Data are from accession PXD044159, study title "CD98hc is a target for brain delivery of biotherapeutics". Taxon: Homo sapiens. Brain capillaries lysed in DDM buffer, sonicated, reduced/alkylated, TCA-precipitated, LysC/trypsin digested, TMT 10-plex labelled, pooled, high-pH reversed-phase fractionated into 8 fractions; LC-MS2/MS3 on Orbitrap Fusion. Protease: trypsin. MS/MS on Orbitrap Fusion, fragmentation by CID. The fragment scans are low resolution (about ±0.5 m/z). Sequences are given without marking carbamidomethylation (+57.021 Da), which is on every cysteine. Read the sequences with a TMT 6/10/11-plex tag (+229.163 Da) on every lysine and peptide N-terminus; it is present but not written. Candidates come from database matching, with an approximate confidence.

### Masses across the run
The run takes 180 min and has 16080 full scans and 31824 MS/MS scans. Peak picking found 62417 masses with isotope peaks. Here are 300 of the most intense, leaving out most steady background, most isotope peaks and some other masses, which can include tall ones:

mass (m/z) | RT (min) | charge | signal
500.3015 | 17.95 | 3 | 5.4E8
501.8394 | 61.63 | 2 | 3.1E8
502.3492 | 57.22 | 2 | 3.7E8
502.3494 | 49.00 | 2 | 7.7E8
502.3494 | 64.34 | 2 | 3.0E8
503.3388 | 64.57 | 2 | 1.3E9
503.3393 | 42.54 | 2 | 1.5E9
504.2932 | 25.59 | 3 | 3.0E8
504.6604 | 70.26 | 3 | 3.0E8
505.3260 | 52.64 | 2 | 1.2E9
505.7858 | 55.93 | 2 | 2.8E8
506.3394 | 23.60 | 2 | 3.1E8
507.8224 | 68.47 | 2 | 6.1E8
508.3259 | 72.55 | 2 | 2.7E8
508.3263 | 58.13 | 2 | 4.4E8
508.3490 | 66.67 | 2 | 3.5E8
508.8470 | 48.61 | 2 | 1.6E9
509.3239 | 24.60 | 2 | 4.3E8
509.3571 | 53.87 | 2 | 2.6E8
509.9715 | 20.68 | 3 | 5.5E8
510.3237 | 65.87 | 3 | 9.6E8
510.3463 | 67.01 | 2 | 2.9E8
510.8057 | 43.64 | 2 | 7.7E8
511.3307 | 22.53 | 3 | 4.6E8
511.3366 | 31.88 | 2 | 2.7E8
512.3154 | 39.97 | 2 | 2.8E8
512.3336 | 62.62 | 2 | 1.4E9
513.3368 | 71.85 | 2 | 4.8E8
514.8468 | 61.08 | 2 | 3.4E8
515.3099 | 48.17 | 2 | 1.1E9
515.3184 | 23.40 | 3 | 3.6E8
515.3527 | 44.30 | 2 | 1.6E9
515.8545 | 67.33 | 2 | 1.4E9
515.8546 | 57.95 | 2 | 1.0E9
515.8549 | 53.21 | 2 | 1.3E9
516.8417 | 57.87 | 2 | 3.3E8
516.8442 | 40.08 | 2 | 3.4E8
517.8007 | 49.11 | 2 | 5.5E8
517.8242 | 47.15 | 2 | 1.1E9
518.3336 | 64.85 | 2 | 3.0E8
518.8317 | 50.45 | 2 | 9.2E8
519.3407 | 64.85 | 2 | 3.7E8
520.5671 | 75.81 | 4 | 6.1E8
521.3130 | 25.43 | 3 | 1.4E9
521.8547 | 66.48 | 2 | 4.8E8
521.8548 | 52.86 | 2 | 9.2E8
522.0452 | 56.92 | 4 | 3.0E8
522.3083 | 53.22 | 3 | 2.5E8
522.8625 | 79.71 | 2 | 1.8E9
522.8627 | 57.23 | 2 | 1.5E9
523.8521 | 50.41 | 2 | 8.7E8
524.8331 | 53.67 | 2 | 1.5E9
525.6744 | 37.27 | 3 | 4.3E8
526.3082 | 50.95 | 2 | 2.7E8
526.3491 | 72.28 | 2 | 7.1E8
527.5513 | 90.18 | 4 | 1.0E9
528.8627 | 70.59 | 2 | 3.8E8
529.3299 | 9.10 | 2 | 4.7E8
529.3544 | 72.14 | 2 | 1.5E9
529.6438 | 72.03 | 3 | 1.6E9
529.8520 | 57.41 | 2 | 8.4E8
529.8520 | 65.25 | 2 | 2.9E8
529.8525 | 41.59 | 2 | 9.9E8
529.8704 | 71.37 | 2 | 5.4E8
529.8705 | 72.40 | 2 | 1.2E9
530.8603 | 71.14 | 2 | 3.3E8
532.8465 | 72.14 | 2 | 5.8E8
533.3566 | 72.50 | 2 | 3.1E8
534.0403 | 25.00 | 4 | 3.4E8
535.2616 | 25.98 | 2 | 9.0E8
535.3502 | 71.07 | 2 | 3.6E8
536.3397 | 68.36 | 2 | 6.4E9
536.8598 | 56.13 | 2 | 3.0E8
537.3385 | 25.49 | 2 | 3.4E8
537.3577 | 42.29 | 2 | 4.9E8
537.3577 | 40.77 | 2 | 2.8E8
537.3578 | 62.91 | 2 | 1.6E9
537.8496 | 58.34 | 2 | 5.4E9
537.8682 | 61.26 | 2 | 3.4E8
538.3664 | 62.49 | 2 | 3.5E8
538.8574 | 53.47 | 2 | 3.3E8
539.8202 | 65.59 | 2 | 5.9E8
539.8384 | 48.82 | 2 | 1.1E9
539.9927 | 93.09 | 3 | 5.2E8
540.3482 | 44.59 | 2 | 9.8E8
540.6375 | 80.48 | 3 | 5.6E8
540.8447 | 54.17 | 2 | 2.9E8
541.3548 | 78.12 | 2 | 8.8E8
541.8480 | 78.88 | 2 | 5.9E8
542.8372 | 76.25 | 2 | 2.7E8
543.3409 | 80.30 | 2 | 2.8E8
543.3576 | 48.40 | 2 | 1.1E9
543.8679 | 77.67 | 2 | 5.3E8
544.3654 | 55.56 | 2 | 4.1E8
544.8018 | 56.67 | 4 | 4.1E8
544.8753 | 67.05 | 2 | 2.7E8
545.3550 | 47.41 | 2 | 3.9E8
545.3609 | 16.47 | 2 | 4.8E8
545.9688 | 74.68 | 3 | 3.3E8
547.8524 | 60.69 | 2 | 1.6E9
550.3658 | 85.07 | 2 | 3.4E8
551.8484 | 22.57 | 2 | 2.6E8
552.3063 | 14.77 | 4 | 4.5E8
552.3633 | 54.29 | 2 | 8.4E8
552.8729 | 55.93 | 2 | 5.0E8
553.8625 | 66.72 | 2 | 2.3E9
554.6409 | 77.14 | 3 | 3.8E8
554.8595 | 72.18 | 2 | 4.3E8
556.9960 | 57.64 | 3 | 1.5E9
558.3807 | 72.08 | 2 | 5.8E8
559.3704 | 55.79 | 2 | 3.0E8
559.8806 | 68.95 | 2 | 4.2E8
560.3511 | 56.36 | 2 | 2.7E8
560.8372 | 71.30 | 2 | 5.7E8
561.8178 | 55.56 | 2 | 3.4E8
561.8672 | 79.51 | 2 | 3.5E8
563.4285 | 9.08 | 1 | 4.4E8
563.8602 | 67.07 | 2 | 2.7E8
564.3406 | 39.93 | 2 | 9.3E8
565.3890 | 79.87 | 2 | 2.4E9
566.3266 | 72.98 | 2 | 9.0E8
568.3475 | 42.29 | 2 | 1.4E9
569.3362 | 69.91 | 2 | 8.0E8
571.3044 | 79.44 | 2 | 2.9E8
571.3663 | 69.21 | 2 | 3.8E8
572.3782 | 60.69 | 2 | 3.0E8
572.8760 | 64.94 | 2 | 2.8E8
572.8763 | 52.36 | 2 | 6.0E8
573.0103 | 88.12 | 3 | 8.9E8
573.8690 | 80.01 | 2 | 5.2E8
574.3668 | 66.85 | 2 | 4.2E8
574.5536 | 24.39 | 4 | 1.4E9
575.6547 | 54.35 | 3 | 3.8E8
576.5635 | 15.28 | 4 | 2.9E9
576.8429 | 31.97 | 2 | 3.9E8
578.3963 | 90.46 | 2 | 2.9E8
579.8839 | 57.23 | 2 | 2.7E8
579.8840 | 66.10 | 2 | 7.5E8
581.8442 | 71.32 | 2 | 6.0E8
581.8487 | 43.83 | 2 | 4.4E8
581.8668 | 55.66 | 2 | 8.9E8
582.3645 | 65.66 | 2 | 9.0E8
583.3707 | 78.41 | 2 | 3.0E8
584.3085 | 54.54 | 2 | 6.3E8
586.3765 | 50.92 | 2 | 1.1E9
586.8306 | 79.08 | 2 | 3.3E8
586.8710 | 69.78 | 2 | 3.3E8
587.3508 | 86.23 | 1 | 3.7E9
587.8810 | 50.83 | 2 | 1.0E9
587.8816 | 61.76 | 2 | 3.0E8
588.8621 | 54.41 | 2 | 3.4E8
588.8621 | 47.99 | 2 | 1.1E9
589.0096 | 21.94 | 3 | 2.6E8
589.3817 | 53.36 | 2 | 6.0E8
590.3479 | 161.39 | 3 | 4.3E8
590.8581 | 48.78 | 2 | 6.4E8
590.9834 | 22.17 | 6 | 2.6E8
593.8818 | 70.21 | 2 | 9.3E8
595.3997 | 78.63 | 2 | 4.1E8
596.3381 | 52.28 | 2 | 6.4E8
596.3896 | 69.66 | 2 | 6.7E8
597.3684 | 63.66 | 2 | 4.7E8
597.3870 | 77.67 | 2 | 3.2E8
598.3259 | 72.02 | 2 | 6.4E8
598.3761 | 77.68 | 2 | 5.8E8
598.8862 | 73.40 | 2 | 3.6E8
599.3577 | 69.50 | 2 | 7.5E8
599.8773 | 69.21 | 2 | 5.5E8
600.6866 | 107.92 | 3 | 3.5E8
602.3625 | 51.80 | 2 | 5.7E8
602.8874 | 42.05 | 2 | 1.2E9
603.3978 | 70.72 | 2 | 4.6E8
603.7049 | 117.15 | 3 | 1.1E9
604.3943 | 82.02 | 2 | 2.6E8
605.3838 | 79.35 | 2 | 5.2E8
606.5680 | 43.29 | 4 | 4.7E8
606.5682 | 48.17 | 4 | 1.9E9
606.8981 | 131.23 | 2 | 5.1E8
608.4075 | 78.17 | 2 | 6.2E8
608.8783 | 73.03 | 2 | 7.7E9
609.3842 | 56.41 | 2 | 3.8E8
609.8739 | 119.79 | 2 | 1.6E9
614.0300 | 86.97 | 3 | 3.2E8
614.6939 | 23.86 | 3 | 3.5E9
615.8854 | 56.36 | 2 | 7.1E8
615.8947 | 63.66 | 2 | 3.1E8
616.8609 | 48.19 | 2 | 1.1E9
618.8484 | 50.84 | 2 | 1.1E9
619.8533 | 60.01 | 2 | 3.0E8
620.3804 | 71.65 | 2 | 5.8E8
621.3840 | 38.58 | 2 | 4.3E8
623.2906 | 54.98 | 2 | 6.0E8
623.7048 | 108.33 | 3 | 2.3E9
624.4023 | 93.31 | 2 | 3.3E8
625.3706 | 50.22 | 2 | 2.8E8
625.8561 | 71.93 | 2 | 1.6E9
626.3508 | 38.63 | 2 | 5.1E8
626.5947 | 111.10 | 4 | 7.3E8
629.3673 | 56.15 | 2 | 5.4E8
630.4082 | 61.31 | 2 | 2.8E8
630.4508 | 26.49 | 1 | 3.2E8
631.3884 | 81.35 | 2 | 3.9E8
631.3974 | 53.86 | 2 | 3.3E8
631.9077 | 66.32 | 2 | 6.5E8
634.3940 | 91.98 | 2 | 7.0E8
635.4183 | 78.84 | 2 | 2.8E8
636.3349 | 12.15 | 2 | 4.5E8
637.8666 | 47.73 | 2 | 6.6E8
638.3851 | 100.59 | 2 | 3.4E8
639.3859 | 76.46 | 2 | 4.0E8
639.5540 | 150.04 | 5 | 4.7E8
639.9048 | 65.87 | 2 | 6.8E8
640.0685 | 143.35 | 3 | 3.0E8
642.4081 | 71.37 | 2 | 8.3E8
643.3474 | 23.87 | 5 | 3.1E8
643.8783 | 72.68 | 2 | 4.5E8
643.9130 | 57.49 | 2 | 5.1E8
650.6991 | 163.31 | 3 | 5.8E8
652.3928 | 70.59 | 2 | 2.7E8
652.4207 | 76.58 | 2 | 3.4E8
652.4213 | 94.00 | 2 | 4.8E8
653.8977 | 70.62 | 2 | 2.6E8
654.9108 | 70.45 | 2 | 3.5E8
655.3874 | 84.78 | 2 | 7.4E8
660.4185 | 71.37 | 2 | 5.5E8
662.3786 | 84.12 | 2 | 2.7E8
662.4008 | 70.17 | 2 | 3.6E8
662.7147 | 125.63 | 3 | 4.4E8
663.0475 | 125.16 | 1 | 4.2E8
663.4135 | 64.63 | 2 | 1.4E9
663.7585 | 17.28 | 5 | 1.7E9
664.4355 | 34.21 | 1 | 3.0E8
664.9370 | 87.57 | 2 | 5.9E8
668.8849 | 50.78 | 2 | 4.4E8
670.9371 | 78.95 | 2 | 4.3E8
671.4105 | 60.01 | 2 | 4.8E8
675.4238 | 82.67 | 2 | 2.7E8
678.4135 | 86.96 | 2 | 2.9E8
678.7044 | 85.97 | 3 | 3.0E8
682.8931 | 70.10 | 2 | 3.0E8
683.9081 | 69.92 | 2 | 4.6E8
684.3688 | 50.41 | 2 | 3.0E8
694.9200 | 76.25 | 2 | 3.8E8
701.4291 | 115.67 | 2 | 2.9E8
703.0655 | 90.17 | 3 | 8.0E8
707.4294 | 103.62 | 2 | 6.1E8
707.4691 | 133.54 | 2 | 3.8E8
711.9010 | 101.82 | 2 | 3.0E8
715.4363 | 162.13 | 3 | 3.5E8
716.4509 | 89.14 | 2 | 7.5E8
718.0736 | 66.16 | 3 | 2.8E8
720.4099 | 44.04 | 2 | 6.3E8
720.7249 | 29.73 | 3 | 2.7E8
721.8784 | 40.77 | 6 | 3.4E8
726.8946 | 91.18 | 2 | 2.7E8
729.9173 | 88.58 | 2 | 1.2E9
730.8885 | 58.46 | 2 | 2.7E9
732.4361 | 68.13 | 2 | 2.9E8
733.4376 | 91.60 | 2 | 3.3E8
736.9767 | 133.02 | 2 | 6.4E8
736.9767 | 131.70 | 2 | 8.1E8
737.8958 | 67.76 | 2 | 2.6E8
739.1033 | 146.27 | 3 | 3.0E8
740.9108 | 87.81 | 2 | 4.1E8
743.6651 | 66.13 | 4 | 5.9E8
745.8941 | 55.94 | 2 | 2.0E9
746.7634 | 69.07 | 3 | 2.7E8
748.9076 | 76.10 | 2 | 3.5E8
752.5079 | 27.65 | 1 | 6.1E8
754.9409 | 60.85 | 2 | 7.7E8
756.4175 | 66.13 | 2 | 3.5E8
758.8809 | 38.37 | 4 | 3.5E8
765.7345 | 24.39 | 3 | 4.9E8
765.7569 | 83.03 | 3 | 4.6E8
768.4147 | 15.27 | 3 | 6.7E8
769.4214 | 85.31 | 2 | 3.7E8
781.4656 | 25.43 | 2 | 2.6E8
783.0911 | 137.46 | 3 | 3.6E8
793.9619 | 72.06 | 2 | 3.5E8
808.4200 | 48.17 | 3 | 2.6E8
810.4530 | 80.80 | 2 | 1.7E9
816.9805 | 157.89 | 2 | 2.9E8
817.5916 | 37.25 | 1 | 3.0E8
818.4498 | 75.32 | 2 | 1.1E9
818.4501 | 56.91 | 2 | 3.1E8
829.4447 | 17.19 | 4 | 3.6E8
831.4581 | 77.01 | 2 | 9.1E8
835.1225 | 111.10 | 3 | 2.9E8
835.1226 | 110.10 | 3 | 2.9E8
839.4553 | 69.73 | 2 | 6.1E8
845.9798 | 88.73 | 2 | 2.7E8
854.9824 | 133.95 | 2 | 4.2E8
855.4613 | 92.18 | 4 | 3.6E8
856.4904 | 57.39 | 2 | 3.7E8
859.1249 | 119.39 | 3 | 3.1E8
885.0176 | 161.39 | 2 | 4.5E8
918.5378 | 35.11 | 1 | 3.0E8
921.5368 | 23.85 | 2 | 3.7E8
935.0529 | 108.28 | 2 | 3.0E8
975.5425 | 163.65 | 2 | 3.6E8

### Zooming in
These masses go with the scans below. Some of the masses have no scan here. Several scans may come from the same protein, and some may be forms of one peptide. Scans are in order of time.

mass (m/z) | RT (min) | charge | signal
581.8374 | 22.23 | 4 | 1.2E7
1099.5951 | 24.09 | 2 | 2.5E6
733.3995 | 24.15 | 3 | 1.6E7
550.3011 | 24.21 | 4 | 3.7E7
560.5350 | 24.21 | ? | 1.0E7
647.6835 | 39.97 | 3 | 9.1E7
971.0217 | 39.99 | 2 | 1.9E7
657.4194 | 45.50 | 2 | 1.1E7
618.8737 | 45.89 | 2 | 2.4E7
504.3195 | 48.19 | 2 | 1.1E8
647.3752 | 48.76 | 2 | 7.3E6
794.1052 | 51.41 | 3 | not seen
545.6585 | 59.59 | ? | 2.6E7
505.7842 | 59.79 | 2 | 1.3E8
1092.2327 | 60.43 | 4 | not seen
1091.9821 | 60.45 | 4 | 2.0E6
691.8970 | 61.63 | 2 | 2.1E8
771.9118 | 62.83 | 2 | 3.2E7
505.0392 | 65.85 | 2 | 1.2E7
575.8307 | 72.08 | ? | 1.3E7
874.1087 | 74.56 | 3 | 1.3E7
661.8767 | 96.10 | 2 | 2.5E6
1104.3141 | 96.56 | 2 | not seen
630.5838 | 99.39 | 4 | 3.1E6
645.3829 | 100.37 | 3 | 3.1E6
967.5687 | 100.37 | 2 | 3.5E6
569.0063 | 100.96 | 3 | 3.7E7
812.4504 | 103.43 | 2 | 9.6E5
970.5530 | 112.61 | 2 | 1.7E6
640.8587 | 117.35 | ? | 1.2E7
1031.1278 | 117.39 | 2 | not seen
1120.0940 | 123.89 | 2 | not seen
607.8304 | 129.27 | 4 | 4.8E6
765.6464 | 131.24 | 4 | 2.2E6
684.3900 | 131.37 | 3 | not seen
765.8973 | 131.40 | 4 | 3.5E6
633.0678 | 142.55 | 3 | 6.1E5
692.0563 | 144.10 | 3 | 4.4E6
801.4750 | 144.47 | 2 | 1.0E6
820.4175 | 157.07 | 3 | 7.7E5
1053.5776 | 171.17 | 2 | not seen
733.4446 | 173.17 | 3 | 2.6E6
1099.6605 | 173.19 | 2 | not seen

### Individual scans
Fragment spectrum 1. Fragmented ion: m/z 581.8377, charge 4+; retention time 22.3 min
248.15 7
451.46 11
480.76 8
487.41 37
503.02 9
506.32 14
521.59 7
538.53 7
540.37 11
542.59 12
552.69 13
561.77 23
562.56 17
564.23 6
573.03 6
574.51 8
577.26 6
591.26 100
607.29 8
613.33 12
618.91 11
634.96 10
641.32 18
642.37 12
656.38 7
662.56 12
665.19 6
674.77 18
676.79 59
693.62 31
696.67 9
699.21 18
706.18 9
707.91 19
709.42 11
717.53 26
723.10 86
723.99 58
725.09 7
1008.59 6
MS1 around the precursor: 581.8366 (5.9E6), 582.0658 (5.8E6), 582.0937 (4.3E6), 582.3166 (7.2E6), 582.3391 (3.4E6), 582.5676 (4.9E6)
Peak identities: nothing assigned
Proposed peptide: no reliable match

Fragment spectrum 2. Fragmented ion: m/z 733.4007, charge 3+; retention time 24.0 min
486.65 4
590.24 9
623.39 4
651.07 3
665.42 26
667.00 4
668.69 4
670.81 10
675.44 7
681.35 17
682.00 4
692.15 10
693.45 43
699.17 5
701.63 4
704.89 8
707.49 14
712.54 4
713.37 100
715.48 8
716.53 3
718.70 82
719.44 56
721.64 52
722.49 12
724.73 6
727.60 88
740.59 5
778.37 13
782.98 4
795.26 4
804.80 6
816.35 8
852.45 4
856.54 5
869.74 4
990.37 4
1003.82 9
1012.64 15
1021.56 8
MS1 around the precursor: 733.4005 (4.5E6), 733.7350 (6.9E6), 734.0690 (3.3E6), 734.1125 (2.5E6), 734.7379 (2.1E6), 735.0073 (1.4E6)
Peak identities:
- 590.24: y5
- 719.44: y6 +E
- 816.35: y7 +P
- 486.65: y8^2 +R
- 665.42: y11^2 +MLL
- 778.37: y13^2 +PE
- 856.54: y14^2 +R
- 692.15: b9^2
- 1012.64: b15^2
- 852.45: b5-NH3
- 1003.82: b15-H2O^2
- 727.60: prec-H2O^3
Proposed peptide: TRRPEMLLRPESCPAR - 99%
Protein: Agrin (AGRN, O00468)

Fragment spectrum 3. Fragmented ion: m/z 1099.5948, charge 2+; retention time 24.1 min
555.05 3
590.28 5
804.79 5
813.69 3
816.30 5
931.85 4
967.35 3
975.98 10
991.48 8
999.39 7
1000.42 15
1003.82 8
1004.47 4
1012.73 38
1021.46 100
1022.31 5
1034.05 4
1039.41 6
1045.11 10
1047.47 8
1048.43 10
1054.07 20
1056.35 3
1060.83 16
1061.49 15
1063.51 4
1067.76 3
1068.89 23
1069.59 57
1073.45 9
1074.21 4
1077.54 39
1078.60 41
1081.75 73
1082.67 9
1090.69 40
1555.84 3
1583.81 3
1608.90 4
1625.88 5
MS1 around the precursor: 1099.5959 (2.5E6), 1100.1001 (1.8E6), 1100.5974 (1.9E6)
The same neutral mass as scan 2, in a different charge state and at about the same time. Recurring here: scan 2's b15^2, y5 and y7.
Peak identities:
- 590.28: y5
- 816.30: y7 +PE
- 1555.84: y13
- 1000.42: b6
- 1608.90: b11
- 1012.73: b15^2
- 1090.69: prec-H2O^2
Proposed peptide: TRRPEMLLRPESCPAR - 90%
Protein: Agrin (AGRN, O00468)

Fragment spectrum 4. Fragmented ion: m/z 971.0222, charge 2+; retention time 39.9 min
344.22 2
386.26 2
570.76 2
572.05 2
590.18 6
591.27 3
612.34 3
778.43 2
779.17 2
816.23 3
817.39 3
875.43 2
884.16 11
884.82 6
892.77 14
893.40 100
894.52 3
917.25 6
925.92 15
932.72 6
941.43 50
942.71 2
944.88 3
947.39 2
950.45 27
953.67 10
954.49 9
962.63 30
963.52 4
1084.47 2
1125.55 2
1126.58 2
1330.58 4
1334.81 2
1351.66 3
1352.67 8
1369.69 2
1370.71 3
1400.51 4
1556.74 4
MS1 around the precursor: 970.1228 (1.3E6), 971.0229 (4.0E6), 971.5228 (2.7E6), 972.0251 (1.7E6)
Compared with scan 3, this peptide measures about 257.15 Da lighter. Shared peaks include that scan's y5 and y7. Shifted by that mass, divided by the ion's charge: scan 3's b11 to 1351.66 (b9 here), b15^2 to 884.16 (b13^2 here).
Peak identities:
- 590.18: y5
- 816.23: y7 +PE
- 778.43: y13^2
- 386.26: b1 +R
- 612.34: b3 +PE
- 1125.55: b7
- 1351.66: b9 +PE
- 884.16: b13^2
- 1334.81: b9-NH3
- 941.43: a6
- 1126.58: b7 isotope
Proposed peptide: RPEMLLRPESCPAR - 90%
Protein: Agrin (AGRN, O00468)

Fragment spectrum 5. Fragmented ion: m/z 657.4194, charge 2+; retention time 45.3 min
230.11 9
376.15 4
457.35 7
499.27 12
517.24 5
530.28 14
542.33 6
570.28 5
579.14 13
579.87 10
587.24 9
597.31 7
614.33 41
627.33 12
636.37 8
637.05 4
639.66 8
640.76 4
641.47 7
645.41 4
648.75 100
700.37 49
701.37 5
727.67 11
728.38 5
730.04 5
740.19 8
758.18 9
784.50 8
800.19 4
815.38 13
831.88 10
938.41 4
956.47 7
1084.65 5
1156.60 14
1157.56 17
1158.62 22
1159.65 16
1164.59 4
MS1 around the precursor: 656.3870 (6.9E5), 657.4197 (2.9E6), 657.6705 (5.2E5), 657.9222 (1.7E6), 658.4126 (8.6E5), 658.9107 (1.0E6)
Peak identities:
- 376.15: y1 +K
- 530.28: y3 +PG
- 587.24: y4 +G
- 700.37: y5 +L
- 815.38: y6 +D
- 499.27: b2 +LR
- 614.33: b3 +D
- 784.50: b5 +LG
- 938.41: b7 +PG
- 570.28: y4-NH3
- 597.31: b3-NH3
- 648.75: prec-H2O^2
- 701.37: y5 isotope
Proposed peptide: LRDLGPGK - 99%
Protein: Agrin (AGRN, O00468)

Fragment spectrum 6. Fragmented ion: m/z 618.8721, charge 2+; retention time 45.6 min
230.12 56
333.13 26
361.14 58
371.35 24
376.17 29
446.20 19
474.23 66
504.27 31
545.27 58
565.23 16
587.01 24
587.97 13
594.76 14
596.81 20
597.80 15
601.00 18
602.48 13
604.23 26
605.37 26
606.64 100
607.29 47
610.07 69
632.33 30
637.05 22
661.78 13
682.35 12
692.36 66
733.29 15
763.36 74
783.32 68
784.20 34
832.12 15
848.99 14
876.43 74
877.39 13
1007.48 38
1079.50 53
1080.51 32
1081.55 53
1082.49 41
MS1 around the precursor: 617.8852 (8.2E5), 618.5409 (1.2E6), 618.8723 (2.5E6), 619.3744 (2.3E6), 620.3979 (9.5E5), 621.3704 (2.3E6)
Peak identities:
- 376.17: y1 +K
- 504.27: y2 +Q
- 605.37: y3 +T
- 692.36: y4 +S
- 763.36: y5 +A
- 876.43: y6 +L
- 361.14: b1 +M
- 474.23: b2 +L
- 545.27: b3 +A
- 632.33: b4 +S
- 733.29: b5 +T
- 333.13: a1
- 446.20: a2
- 610.07: prec-H2O^2
- 877.39: y6 isotope
Proposed peptide: MLASTQK - 99%
Protein: Laminin subunit alpha-1 (LAMA1, P25391)

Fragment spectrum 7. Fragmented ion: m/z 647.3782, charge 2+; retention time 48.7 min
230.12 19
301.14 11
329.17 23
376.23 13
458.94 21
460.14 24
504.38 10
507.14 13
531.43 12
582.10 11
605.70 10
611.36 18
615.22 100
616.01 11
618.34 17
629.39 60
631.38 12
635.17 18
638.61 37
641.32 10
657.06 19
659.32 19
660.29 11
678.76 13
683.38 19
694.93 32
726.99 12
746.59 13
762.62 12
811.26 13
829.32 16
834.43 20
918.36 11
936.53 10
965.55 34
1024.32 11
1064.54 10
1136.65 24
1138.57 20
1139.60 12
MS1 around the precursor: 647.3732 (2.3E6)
Peak identities:
- 376.23: y1 +K
- 507.14: y2 +M
- 834.43: y5 +AQQ
- 965.55: y6 +M
- 329.17: b1 +V
- 460.14: b2 +M
- 659.32: b4 +AQ
- 918.36: b6 +QM
- 618.34: y3-NH3
- 641.32: b4-H2O
- 301.14: a1
- 638.61: prec-H2O^2
Proposed peptide: VMAQQMK - 90%
Protein: Inactive phospholipase C-like protein 1 (PLCL1, Q15111)

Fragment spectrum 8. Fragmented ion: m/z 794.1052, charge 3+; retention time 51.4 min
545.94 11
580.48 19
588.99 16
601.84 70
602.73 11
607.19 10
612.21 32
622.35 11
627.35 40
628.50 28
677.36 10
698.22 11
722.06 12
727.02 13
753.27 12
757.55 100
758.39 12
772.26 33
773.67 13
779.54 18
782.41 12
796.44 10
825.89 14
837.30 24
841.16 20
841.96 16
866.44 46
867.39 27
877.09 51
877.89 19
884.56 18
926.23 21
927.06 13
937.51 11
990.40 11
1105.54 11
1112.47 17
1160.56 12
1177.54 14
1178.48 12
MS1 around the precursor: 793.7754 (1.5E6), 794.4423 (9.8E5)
Peak identities:
- 627.35: y4
- 866.44: y7 +PAA
- 937.51: y8 +A
- 1105.54: y10 +PA
- 601.84: y11^2 +P
- 772.26: y15^2
- 884.56: y17^2 +PQ
- 612.21: b4
- 837.30: b6 +PQ
- 545.94: b9^2 +PGV
- 1177.54: b10 +S
- 722.06: b13^2 +PPA
- 757.55: b14^2 +A
- 877.09: b17^2 +PAA
- 677.36: b12-H2O^2
- 867.39: y7 isotope
- 1178.48: b10 isotope
Proposed peptide: GSTHPQPGVSPPAAPAAPGPK via the M+1 peak - 75%; alternatively GSTHPQ(+0.98)PGVSPPAAPAAPGPK - 10%
Protein: Glutaminase kidney isoform, mitochondrial (GLS, O94925)

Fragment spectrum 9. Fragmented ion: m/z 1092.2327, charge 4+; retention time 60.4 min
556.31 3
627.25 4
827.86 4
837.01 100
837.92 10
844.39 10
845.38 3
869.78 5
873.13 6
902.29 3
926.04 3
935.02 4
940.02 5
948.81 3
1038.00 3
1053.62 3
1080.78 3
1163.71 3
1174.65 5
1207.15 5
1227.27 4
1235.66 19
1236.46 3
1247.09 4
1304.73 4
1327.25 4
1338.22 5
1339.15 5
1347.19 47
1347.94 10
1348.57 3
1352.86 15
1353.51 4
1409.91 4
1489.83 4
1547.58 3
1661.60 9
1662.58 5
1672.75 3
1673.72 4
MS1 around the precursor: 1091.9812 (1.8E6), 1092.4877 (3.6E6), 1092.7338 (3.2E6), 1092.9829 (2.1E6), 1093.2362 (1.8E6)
Peak identities:
- 1672.75: y16
- 837.01: y16^2
- 1053.62: y20^2
- 1163.71: y22^2 +YG
- 1207.15: y23^2 +S
- 1235.66: y24^2 +G
- 869.78: y25^3 +H
- 1352.86: y26^2 +P
- 1489.83: y28^2 +CN
- 1327.25: y38^3
- 556.31: b4
- 627.25: b5 +A
- 844.39: b7 +GC
- 1547.58: b13
- 1661.60: b14 +N
- 1347.19: b24^2
- 845.38: b7 isotope
- 1662.58: b14 isotope
Proposed peptide: GVGLAGCPSACQCNPHGSYGGTCDPATGQCSCRPGVGGLR via the M+1 peak - 85%
Protein: Agrin (AGRN, O00468)

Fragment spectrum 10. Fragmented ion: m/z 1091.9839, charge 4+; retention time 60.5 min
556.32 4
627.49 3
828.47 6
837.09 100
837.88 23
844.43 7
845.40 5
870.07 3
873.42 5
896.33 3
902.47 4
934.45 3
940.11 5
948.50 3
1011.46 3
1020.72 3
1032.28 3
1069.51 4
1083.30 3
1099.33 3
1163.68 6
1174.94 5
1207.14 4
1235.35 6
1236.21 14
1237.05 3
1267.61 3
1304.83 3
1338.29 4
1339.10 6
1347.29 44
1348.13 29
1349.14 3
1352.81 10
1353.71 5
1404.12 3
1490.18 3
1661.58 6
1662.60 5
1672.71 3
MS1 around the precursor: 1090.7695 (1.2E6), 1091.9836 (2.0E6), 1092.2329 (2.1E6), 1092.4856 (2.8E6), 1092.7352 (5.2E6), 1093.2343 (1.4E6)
Peak identities:
- 1672.71: y16
- 837.09: y16^2
- 1163.68: y22^2
- 1207.14: y23^2 +S
- 1352.81: y26^2 +PHG
- 556.32: b4
- 627.49: b5 +A
- 844.43: b7 +GC
- 1661.58: b14
- 948.50: b16^2 +PH
- 1347.29: b24^2
- 845.40: b7 isotope
- 1662.60: b14 isotope
Proposed peptide: GVGLAGCPSACQCNPHGSYGGTCDPATGQCSCRPGVGGLR - 90%
Protein: Agrin (AGRN, O00468)

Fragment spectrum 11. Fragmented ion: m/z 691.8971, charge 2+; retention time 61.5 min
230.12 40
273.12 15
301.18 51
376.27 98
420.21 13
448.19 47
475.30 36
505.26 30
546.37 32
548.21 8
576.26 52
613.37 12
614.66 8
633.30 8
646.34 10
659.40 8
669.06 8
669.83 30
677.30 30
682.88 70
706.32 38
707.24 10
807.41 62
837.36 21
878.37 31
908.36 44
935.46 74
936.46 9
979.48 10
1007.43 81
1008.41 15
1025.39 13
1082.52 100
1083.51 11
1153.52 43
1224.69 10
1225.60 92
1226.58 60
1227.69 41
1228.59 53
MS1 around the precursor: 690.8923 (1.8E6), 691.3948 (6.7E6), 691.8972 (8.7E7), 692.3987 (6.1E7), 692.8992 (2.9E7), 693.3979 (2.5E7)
Peak identities:
- 376.27: y1 +K
- 475.30: y2 +V
- 546.37: y3 +A
- 706.32: y4 +C
- 807.41: y5 +T
- 878.37: y6 +A
- 935.46: y7 +G
- 1082.52: y8 +F
- 301.18: b1 +A
- 448.19: b2 +F
- 505.26: b3 +G
- 576.26: b4 +A
- 677.30: b5 +T
- 837.36: b6 +C
- 908.36: b7 +A
- 1007.43: b8 +V
- 659.40: b5-H2O
- 273.12: a1
- 420.21: a2
- 979.48: a8
- 682.88: prec-H2O^2
- 707.24: y4 isotope
- 936.46: y7 isotope
- 1008.41: b8 isotope
- 1083.51: y8 isotope
Proposed peptide: AFGATCAVK - 99%
Protein: Agrin (AGRN, O00468)

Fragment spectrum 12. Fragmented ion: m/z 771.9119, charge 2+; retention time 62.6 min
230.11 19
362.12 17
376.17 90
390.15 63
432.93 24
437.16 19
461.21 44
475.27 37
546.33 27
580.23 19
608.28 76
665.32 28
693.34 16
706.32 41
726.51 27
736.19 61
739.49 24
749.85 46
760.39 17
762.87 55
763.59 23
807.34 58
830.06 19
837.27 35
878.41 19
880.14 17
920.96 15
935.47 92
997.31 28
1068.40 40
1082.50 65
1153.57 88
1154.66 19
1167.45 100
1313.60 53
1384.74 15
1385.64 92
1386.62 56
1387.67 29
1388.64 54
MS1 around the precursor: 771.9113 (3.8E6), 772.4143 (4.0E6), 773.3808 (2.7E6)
Compared with scan 11, this peptide measures about 160.03 Da heavier. Recurring here: scan 11's y1, y2, y3, y4, y5, y6, y7 and y8. Moved by the same mass: that scan's b1 to 461.21 (b2 here), b2 to 608.28 (b3 here), b3 to 665.32 (b4 here), b4 to 736.19 (b5 here), b5 to 837.27 (b6 here).
Peak identities:
- 376.17: y1 +K
- 475.27: y2 +V
- 546.33: y3 +A
- 706.32: y4 +C
- 807.34: y5 +T
- 878.41: y6 +A
- 935.47: y7 +G
- 1082.50: y8 +F
- 1153.57: y9 +A
- 390.15: b1 +C
- 461.21: b2 +A
- 608.28: b3 +F
- 665.32: b4 +G
- 736.19: b5 +A
- 837.27: b6 +T
- 997.31: b7 +C
- 1068.40: b8 +A
- 1167.45: b9 +V
- 362.12: a1
- 580.23: a3
- 762.87: prec-H2O^2
- 763.59: prec-NH3^2
- 1154.66: y9 isotope
Proposed peptide: CAFGATCAVK - 99%
Protein: Agrin (AGRN, O00468)

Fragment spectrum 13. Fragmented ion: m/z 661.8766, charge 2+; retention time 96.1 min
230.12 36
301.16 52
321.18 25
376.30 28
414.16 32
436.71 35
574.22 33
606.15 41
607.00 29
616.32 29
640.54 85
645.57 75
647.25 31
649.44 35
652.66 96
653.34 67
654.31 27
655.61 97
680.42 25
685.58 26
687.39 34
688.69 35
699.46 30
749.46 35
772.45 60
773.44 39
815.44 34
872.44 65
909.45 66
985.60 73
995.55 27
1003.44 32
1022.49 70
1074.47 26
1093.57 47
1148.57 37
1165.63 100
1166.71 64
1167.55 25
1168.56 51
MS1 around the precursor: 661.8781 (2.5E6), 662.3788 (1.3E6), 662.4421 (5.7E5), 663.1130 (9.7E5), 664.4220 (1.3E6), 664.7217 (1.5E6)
Peak identities:
- 749.46: y6
- 909.45: y7 +C
- 1022.49: y8 +L
- 301.16: b1 +A
- 414.16: b2 +L
- 574.22: b3 +C
- 687.39: b4 +L
- 815.44: b5 +Q
- 872.44: b6 +G
- 985.60: b7 +I
- 1148.57: b8 +Y
- 321.18: y2-NH3
- 652.66: prec-H2O^2
Proposed peptide: ALCLQGIYR - 99%
Protein: Rho GTPase-activating protein 29 (ARHGAP29, Q52LW3)

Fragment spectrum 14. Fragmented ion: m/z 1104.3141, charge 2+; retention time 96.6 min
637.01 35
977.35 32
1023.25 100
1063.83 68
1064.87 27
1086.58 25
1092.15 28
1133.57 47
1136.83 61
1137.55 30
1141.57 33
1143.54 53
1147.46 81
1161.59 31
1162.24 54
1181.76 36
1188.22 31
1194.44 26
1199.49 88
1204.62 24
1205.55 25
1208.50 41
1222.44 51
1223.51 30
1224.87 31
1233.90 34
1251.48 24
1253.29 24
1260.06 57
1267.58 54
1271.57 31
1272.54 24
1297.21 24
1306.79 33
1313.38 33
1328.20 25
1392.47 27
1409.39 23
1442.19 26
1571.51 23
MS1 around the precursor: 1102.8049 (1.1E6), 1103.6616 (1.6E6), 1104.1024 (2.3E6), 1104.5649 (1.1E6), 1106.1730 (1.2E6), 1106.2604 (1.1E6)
Peak identities: nothing assigned
Proposed peptide: no reliable match

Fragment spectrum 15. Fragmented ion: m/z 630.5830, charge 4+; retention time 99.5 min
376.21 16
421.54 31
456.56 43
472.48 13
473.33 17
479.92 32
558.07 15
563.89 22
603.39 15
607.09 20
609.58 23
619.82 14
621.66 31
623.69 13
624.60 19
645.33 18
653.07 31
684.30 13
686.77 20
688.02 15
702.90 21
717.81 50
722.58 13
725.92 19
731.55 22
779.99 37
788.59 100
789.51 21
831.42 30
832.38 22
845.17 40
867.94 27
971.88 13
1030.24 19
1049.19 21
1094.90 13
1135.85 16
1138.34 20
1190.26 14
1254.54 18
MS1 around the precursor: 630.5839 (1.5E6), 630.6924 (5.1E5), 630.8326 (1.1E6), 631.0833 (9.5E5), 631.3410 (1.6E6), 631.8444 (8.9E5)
Peak identities:
- 684.30: y5
- 688.02: y11^2
- 731.55: y12^2 +S
- 788.59: y13^2 +N
- 845.17: y14^2 +L
- 563.89: y14^3
- 645.33: b4
- 831.42: b5 +W
- 686.77: b10^2
- 722.58: y12-H2O^2
- 621.66: b9-H2O^2
Proposed peptide: AQESWLNSNLQHVVVIHCR - 90%
Protein: Tensin-3 (TNS3, Q68CZ2)

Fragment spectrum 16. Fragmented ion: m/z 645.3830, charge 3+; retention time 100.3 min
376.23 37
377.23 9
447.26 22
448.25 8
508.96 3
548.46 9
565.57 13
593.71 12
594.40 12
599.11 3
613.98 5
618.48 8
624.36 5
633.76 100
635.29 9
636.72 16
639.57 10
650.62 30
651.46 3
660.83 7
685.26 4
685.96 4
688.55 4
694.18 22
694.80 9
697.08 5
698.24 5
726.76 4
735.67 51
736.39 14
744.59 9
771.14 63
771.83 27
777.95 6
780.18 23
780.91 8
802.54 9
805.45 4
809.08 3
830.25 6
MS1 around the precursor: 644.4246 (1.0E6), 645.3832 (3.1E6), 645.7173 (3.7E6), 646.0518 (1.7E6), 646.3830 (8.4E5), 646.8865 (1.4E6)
Peak identities:
- 376.23: y1 +K
- 447.26: y2 +A
- 548.46: y3 +T
- 635.29: y4 +S
- 805.45: y6 +GI
- 802.54: y14^2
- 508.96: b8^2
- 565.57: b9^2 +L
- 593.71: b10^2 +G
- 650.62: b11^2 +I
- 694.18: b12^2 +S
- 744.59: b13^2 +T
- 780.18: b14^2 +A
- 735.67: b13-H2O^2
- 771.14: b14-H2O^2
- 639.57: prec-H2O^3
- 377.23: y1 isotope
- 448.25: y2 isotope
Proposed peptide: TSSQNGVLLGISTAK - 99%
Protein: Laminin subunit alpha-1 (LAMA1, P25391)

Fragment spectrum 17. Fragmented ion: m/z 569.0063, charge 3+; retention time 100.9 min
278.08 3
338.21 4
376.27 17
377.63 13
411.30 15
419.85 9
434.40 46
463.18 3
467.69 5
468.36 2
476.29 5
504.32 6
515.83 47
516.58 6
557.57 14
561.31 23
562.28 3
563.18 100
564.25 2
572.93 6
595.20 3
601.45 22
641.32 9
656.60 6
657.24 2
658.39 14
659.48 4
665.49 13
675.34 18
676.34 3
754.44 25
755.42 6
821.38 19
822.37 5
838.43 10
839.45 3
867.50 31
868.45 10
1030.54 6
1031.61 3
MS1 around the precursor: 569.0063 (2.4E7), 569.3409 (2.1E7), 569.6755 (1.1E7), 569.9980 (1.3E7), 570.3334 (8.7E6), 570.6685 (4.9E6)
Peak identities:
- 376.27: y1 +K
- 504.32: y2 +Q
- 561.31: y3 +G
- 675.34: y4 +N
- 338.21: y4^2
- 838.43: y5 +Y
- 419.85: y5^2
- 476.29: y6^2 +L
- 641.32: b5
- 754.44: b6 +L
- 377.63: b6^2
- 867.50: b7 +L
- 434.40: b7^2
- 1030.54: b8 +Y
- 515.83: b8^2
- 572.93: b9^2 +N
- 601.45: b10^2 +G
- 665.49: b11^2 +Q
- 658.39: y4-NH3
- 821.38: y5-NH3
- 563.18: prec-H2O^3
- 562.28: y3 isotope
- 659.48: y4-NH3 isotope
- 676.34: y4 isotope
- 755.42: b6 isotope
- 822.37: y5-NH3 isotope
- 839.45: y5 isotope
- 868.45: b7 isotope
- 1031.61: b8 isotope
Proposed peptide: GPSGLLLYNGQK - 99%
Protein: Agrin (AGRN, O00468)

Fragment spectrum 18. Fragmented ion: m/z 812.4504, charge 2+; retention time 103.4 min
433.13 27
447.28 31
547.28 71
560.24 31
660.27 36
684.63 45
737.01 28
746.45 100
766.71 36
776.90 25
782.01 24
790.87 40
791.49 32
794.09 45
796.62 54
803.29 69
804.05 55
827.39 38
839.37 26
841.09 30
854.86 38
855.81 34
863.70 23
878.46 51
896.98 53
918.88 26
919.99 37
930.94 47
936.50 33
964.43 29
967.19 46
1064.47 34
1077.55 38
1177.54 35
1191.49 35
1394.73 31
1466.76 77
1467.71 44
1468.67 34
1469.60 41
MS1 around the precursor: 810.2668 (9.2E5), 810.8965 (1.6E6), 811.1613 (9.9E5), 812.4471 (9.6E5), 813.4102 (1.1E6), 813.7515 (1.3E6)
Peak identities:
- 433.13: y2 +GK
- 547.28: y3 +N
- 660.27: y4 +L
- 878.46: y6 +AF
- 1064.47: y8 +GE
- 1177.54: y9 +L
- 447.28: b2 +GC
- 560.24: b3 +L
- 964.43: b7
- 1077.55: b8 +L
- 1191.49: b9 +N
- 803.29: prec-H2O^2
Proposed peptide: GCLGEAFLNGK - 99%
Protein: Laminin subunit alpha-1 (LAMA1, P25391)

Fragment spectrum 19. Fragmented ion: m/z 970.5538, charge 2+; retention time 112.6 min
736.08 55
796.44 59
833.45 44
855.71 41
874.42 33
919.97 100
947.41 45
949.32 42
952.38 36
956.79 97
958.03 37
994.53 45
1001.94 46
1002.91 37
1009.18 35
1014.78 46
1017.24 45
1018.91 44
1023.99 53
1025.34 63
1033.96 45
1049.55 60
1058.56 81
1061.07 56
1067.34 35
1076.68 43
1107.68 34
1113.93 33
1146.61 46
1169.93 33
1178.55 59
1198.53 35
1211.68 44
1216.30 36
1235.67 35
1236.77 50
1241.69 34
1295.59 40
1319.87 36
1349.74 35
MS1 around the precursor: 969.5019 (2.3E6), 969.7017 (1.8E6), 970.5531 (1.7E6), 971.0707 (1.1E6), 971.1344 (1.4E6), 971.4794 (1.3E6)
Peak identities:
- 994.53: y7
- 1107.68: y8 +L
- 1235.67: y9 +Q
- 833.45: b5
Proposed peptide: AYQLQLQAASNFK - 50%
Protein: Casein kinase II subunit beta (CSNK2B, P67870), if the peptide is right

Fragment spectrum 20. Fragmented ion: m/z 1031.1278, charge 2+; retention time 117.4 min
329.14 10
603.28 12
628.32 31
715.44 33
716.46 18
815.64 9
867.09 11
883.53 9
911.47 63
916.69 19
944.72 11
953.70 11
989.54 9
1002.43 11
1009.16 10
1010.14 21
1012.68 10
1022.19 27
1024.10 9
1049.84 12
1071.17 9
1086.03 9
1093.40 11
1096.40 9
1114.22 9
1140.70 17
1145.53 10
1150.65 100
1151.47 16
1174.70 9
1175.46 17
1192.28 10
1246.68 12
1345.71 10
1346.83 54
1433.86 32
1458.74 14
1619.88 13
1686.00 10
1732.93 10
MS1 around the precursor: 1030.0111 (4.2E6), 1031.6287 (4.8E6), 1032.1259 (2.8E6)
Peak identities:
- 603.28: y3 +NLK
- 716.46: y4 +L
- 815.64: y5 +V
- 916.69: y6 +T
- 1150.65: y8 +PH
- 1346.83: y10 +PV
- 1433.86: y11 +S
- 1619.88: y13 +GE
- 1732.93: y14 +L
- 867.09: y14^2
- 329.14: b1 +V
- 628.32: b4 +LGE
- 715.44: b5 +S
- 911.47: b7 +PV
- 1145.53: b9 +PH
- 1246.68: b10 +T
- 1345.71: b11 +V
- 1458.74: b12 +L
- 1686.00: b14 +NL
- 883.53: a7
- 1022.19: prec-H2O^2
- 1151.47: y8 isotope
Proposed peptide: VLGESPVPHTVLNLK - 99%
Protein: a variant or close relative of Agrin (AGRN, O00468)

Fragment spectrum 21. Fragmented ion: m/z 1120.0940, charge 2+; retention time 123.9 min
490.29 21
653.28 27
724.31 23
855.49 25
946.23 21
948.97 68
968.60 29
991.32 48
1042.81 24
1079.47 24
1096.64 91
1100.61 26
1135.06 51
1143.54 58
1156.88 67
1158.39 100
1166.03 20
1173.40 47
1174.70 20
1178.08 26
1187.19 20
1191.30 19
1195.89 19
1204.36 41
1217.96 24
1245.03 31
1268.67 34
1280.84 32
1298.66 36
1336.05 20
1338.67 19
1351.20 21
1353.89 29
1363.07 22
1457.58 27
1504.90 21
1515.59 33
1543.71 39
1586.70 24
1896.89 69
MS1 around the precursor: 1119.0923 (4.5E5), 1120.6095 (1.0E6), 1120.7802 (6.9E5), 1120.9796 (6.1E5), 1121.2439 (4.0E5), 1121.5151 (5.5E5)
Peak identities:
- 490.29: y3 +GGK
- 653.28: y4 +Y
- 724.31: y5 +A
- 855.49: y6 +M
- 968.60: y7 +L
- 1096.64: y8 +Q
- 1268.67: y10 +GD
- 1543.71: y12 +FQ
- 1896.89: y15 +PQQ
- 948.97: y15^2
- 1143.54: b8
- 1515.59: b11 +QLM
- 1586.70: b12 +A
- 1079.47: y8-NH3
Proposed peptide: LPQQFQGDQLMAYGGK - 90%
Protein: Laminin subunit alpha-1 (LAMA1, P25391)

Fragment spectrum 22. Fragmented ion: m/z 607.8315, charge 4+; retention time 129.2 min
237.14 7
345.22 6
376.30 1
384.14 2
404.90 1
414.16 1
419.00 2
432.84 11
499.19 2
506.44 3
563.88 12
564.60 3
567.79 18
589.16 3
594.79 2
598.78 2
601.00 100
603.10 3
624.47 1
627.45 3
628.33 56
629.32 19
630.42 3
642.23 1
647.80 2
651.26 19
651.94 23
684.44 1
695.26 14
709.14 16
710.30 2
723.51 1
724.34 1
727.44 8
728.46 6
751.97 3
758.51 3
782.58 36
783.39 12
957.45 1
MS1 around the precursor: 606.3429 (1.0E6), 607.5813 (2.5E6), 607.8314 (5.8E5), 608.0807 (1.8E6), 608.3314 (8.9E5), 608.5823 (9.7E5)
Peak identities:
- 345.22: y3 +VAR
- 651.26: y12^2
- 709.14: y13^2 +D
- 782.58: y14^2 +F
- 567.79: y15^3 +H
- 727.44: b5
- 432.84: b6^2 +H
- 506.44: b7^2 +F
- 563.88: b8^2 +D
- 695.26: b17^3
- 601.00: y16^3 or b14^3
- 628.33: y6 or b4
Proposed peptide: AIVDVHFDPTTAFRAPDVAR via the M+1 peak - 99%
Protein: Agrin (AGRN, O00468)

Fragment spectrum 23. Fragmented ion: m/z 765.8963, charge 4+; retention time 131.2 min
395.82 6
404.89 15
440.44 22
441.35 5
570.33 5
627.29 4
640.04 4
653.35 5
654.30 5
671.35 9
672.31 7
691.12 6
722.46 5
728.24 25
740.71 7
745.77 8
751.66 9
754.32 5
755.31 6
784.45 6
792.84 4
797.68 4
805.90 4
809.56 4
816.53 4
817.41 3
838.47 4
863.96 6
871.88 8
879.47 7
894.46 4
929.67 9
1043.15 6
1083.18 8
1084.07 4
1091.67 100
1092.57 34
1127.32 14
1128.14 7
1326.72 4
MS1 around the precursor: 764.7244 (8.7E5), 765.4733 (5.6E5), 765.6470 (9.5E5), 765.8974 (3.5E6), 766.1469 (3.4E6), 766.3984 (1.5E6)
Peak identities:
- 722.46: y5
- 809.56: y6 +S
- 871.88: y13^2
- 929.67: y14^2 +D
- 1043.15: y16^2 +NL
- 1091.67: y17^2 +P
- 728.24: y17^3
- 1127.32: y18^2 +A
- 751.66: y18^3
- 570.33: b3 +NII
- 671.35: b4 +T
- 404.89: b5^2 +H
- 879.47: b6 +A
- 440.44: b6^2
- 894.46: b14^2
- 805.90: y12-H2O^2
- 653.35: b4-H2O
Proposed peptide: NIITHAPNLDNIELYWN(+0.98)SYNNRR - 35%; alternatively NIITHAPNLDN(+0.98)IELYWNSYNNRR - 30%; alternatively NIITHAPNLDNIELYWNSYNN(+0.98)RR - 10%; alternatively NIITHAPNLDNIELYWNSYN(+0.98)NRR - 5%
Protein: Protein NDRG2 (NDRG2, Q9UN36)

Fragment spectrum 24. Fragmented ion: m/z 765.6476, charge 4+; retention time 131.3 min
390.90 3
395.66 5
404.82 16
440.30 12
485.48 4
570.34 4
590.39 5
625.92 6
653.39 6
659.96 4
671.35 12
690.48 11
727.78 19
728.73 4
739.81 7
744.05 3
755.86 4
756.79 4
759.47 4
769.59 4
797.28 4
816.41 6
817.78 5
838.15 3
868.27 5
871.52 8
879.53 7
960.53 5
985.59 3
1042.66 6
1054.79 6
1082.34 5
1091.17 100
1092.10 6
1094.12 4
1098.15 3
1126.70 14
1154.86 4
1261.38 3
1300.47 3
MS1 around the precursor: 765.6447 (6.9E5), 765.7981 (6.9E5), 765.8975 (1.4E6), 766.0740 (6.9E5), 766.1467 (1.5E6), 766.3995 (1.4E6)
Peak identities:
- 871.52: y13^2
- 985.59: y15^2 +LD
- 1042.66: y16^2 +N
- 1091.17: y17^2 +P
- 727.78: y17^3
- 1126.70: y18^2 +A
- 570.34: b3 +NII
- 671.35: b4 +T
- 404.82: b5^2 +H
- 879.53: b6 +A
- 659.96: b10^2
- 838.15: b13^2 +NIE
- 653.39: b4-H2O
- 440.30: b6^2 or b2-NH3
Proposed peptide: NIITHAPNLDNIELYWNSYNNRR - 90%
Protein: Protein NDRG2 (NDRG2, Q9UN36)

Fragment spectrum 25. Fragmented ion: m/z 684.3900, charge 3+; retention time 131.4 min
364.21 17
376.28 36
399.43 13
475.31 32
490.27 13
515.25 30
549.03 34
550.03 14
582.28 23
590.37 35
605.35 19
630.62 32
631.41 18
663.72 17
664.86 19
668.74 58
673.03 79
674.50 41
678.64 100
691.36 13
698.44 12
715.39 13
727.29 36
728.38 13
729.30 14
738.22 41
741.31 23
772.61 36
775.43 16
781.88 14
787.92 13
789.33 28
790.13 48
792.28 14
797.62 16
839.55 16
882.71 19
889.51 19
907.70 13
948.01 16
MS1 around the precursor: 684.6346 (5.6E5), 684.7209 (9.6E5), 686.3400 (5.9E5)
Peak identities:
- 376.28: y1 +K
- 490.27: y2 +N
- 792.28: y5 +NTS
- 698.44: b5
- 797.62: b6 +V
- 549.03: b9^2 +IDA
- 630.62: b10^2 +Y
- 738.22: b12^2 +NT
- 781.88: b13^2 +S
- 775.43: y5-NH3
- 772.61: b13-H2O^2
Proposed peptide: QGVLAVIDAYNTSNK - 90%
Protein: Laminin subunit alpha-1 (LAMA1, P25391)

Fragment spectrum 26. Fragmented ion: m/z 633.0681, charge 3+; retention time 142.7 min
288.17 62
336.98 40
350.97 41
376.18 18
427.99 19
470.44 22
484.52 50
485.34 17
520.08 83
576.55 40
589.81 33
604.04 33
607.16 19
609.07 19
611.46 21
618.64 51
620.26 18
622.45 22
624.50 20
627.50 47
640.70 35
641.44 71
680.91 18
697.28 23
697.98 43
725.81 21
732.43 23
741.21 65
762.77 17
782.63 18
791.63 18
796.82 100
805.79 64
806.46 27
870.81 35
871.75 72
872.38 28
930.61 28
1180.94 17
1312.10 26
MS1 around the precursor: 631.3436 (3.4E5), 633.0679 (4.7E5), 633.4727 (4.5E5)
Peak identities:
- 288.17: y2 +LR
- 930.61: y8
- 350.97: b2^2 +KL
- 427.99: b4^2 +PG
- 484.52: b5^2 +I
- 520.08: b6^2 +A
- 576.55: b7^2 +L
- 640.70: b8^2 +E
- 697.28: b9^2 +L
- 741.21: b10^2 +S
- 805.79: b11^2 +E
- 732.43: b10-NH3^2 or b10-H2O^2
Proposed peptide: KLPGIALELSELR - 99%
Protein: Laminin subunit alpha-1 (LAMA1, P25391)

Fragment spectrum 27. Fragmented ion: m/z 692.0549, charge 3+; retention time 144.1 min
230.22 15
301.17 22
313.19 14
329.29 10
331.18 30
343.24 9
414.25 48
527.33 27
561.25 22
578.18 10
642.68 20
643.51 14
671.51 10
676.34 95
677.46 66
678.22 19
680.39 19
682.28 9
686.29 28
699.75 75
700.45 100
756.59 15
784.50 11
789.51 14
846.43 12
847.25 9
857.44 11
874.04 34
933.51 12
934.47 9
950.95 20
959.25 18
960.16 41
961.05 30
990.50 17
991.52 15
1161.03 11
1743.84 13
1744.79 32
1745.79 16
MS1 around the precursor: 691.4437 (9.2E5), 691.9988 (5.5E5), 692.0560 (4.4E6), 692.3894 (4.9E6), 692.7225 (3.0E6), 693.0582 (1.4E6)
Peak identities:
- 331.18: y2 +RR
- 699.75: y13^2
- 329.29: b1 +V
- 561.25: b3 +MT
- 676.34: b4 +D
- 789.51: b5 +L
- 846.43: b6 +G
- 933.51: b7 +S
- 990.50: b8 +G
- 1743.84: b15
- 950.95: b16^2 +R
- 313.19: y2-H2O
- 857.44: y7-NH3
- 301.17: a1
- 686.29: prec-H2O^3
- 934.47: b7 isotope
Proposed peptide: VMTDLGSGPITLLTDRR - 99%
Protein: Laminin subunit alpha-1 (LAMA1, P25391)

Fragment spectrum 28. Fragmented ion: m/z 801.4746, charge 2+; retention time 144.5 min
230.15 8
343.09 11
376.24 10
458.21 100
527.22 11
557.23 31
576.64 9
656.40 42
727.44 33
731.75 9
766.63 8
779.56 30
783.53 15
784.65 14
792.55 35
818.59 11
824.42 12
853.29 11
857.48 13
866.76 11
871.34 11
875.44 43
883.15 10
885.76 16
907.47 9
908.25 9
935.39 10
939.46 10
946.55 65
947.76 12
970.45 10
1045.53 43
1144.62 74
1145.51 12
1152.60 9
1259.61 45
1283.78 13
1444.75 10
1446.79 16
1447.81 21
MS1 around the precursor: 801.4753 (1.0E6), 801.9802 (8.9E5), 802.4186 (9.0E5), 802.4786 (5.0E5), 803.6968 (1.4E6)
Peak identities:
- 818.59: y8
- 875.44: y9 +G
- 946.55: y10 +A
- 1045.53: y11 +V
- 1144.62: y12 +V
- 1259.61: y13 +D
- 343.09: b1 +L
- 458.21: b2 +D
- 557.23: b3 +V
- 656.40: b4 +V
- 727.44: b5 +A
- 871.34: b7 +GS
- 970.45: b8 +V
- 1283.78: b11 +TVL
- 857.48: y9-H2O
- 1152.60: b10-H2O
- 792.55: prec-H2O^2
- 1145.51: y12 isotope
Proposed peptide: LDVVAGSVTVLSGR - 99%
Protein: EMILIN-1 (EMILIN1, Q9Y6C2)

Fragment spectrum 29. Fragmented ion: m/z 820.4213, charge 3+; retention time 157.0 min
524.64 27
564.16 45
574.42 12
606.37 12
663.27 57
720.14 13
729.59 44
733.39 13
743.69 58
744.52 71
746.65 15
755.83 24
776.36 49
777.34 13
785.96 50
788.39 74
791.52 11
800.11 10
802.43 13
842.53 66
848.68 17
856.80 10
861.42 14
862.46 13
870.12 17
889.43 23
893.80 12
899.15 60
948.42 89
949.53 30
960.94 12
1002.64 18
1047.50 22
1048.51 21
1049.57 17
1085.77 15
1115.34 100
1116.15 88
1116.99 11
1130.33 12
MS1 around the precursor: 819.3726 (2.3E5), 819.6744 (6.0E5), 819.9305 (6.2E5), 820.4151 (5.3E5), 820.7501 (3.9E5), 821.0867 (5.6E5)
Peak identities:
- 564.16: y4
- 663.27: y5 +V
- 776.36: y6 +L
- 889.43: y7 +L
- 1002.64: y8 +I
- 800.11: y15^2
- 574.42: b3 +ASW
- 861.42: b5 +TW
- 729.59: b12^2
- 785.96: b13^2 +I
- 842.53: b14^2 +L
- 899.15: b15^2 +L
- 948.42: b16^2 +V
- 1085.77: b18^2 +NC
- 777.34: y6 isotope
Proposed peptide: ASWTWGPEGQGAILLVNCDR - 90%
Protein: Protein-arginine deiminase type-2 (PADI2, Q9Y2J8)

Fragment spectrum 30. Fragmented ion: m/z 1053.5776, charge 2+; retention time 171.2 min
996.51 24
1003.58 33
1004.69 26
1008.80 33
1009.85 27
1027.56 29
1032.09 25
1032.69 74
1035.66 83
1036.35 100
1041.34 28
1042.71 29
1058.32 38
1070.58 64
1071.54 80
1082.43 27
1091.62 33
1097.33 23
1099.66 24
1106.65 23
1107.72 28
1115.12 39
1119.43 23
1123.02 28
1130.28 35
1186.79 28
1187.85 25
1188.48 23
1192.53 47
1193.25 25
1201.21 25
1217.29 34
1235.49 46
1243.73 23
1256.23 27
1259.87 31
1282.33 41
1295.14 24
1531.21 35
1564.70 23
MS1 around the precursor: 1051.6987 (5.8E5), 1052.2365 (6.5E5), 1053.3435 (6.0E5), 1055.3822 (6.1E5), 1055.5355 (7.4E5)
Peak identities:
- 1071.54: y11
- 1186.79: y12 +D
- 1564.70: y16
- 1035.66: b9
- 1187.85: y12 isotope
Proposed peptide: AAAVSSGFDGAIQ(+0.98)LVSLGGR - 25%; alternatively IRELEEAMAGERDK via the M+1 peak - 10%; alternatively AAAVSSGFDGAIQLVSLGGR via the M+1 peak - 10%
Protein: Agrin (AGRN, O00468), if the peptide is right

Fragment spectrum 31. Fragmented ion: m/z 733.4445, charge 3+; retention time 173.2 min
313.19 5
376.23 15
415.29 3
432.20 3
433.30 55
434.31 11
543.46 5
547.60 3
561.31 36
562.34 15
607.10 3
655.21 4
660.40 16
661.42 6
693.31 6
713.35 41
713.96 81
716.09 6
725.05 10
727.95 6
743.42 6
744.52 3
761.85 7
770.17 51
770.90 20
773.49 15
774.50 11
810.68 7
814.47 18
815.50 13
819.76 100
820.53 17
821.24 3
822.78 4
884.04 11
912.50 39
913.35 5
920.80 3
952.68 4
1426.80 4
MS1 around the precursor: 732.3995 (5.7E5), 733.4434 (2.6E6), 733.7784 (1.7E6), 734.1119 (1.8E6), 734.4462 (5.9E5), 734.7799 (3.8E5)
Peak identities:
- 376.23: y1 +K
- 433.30: y2 +G
- 561.31: y3 +Q
- 660.40: y4 +V
- 773.49: y5 +L
- 743.42: b5
- 814.47: b6 +A
- 607.10: b10^2
- 713.35: b12^2 +NV
- 770.17: b13^2 +L
- 819.76: b14^2 +V
- 912.50: b16^2 +QG
- 415.29: y2-H2O
- 810.68: b14-H2O^2
- 434.31: y2 isotope
- 562.34: y3 isotope
- 661.42: y4 isotope
- 744.52: b5 isotope
Proposed peptide: VVDSLAPSITNVLVQGK - 99%
Protein: Isoform 3 of Phosphorylase b kinase regulatory subunit beta (PHKB, Q93100-3)

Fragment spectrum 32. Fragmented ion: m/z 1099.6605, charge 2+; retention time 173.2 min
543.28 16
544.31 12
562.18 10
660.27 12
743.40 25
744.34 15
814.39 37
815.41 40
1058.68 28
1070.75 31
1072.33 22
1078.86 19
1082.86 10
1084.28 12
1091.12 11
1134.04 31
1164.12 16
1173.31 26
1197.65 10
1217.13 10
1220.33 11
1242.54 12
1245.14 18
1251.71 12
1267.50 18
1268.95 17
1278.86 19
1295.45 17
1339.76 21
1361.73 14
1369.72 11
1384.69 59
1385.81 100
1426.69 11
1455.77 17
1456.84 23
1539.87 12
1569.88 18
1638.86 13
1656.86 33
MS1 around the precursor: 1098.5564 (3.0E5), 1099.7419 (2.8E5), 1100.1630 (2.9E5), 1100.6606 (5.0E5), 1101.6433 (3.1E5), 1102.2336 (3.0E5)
Same neutral mass as scan 31, at another charge and at about the same time. Shared peaks include scan 31's b5, b6 and y4.
Peak identities:
- 660.27: y4
- 1384.69: y11
- 1455.77: y12 +A
- 543.28: b3 +VVD
- 743.40: b5 +SL
- 814.39: b6 +A
- 1638.86: y14-NH3
- 744.34: b5 isotope
Proposed peptide: VVDSLAPSITNVLVQGK - 90%
Protein: Isoform 3 of Phosphorylase b kinase regulatory subunit beta (PHKB, Q93100-3)

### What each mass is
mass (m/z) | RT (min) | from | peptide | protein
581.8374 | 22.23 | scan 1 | unknown | -
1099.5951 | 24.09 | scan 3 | TRRPEMLLRPESCPAR | AGRN
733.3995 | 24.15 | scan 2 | TRRPEMLLRPESCPAR | AGRN
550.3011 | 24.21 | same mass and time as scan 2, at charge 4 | TRRPEMLLRPESCPAR | AGRN
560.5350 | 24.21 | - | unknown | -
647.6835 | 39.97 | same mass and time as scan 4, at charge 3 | RPEMLLRPESCPAR | AGRN
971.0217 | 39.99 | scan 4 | RPEMLLRPESCPAR | AGRN
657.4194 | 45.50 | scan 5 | LRDLGPGK | AGRN
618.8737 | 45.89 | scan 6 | MLASTQK | LAMA1
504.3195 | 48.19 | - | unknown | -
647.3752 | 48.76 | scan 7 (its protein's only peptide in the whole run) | VMAQQMK | PLCL1 (rests on one peptide)
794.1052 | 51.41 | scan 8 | GSTHPQPGVSPPAAPAAPGPK via the M+1 peak (uncertain) | GLS
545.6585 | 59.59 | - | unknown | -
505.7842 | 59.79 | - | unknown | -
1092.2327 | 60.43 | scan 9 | GVGLAGCPSACQCNPHGSYGGTCDPATGQCSCRPGVGGLR via the M+1 peak | AGRN
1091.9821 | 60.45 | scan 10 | GVGLAGCPSACQCNPHGSYGGTCDPATGQCSCRPGVGGLR | AGRN
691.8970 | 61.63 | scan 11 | AFGATCAVK | AGRN
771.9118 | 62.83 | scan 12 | CAFGATCAVK | AGRN
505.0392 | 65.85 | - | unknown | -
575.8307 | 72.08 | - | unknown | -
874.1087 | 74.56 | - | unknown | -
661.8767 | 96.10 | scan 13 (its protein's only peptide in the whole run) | ALCLQGIYR | ARHGAP29 (rests on one peptide)
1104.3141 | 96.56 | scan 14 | unknown | -
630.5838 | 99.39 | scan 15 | AQESWLNSNLQHVVVIHCR | TNS3
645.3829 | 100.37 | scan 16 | TSSQNGVLLGISTAK | LAMA1
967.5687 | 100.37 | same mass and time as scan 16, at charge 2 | TSSQNGVLLGISTAK | LAMA1
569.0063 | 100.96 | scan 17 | GPSGLLLYNGQK | AGRN
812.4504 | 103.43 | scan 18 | GCLGEAFLNGK | LAMA1
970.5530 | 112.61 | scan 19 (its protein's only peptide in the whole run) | AYQLQLQAASNFK (uncertain) | CSNK2B, if the peptide is right (rests on one peptide)
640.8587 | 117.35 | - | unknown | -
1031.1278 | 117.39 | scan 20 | VLGESPVPHTVLNLK | a variant or close relative of AGRN
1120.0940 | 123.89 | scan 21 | LPQQFQGDQLMAYGGK | LAMA1
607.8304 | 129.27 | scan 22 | AIVDVHFDPTTAFRAPDVAR via the M+1 peak | AGRN
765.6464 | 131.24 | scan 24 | NIITHAPNLDNIELYWNSYNNRR | NDRG2
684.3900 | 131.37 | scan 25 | QGVLAVIDAYNTSNK | LAMA1
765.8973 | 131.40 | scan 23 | NIITHAPNLDNIELYWN(+0.98)SYNNRR (site uncertain) | NDRG2
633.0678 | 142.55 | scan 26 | KLPGIALELSELR | LAMA1
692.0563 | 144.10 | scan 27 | VMTDLGSGPITLLTDRR | LAMA1
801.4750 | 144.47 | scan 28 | LDVVAGSVTVLSGR | EMILIN1
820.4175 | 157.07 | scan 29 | ASWTWGPEGQGAILLVNCDR | PADI2
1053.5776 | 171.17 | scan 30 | AAAVSSGFDGAIQ(+0.98)LVSLGGR (only a guess) | AGRN, if the peptide is right
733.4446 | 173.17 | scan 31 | VVDSLAPSITNVLVQGK | PHKB
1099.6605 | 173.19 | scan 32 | VVDSLAPSITNVLVQGK | PHKB

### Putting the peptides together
- Scans 2, 3, 4, 5, 9, 10, 11, 12, 17, 20 and 22: 9 peptides of Agrin (AGRN, O00468) or of its close relatives. Scan 30 may belong here too.
- Scans 6, 16, 18, 21, 25, 26 and 27: 7 peptides of Laminin subunit alpha-1 (LAMA1, P25391). These scans cover residues 1221-1236, 1636-1642, 1961-1973, 2270-2280, 2365-2381, 2398-2412 and 2922-2936 of its 3075 residues.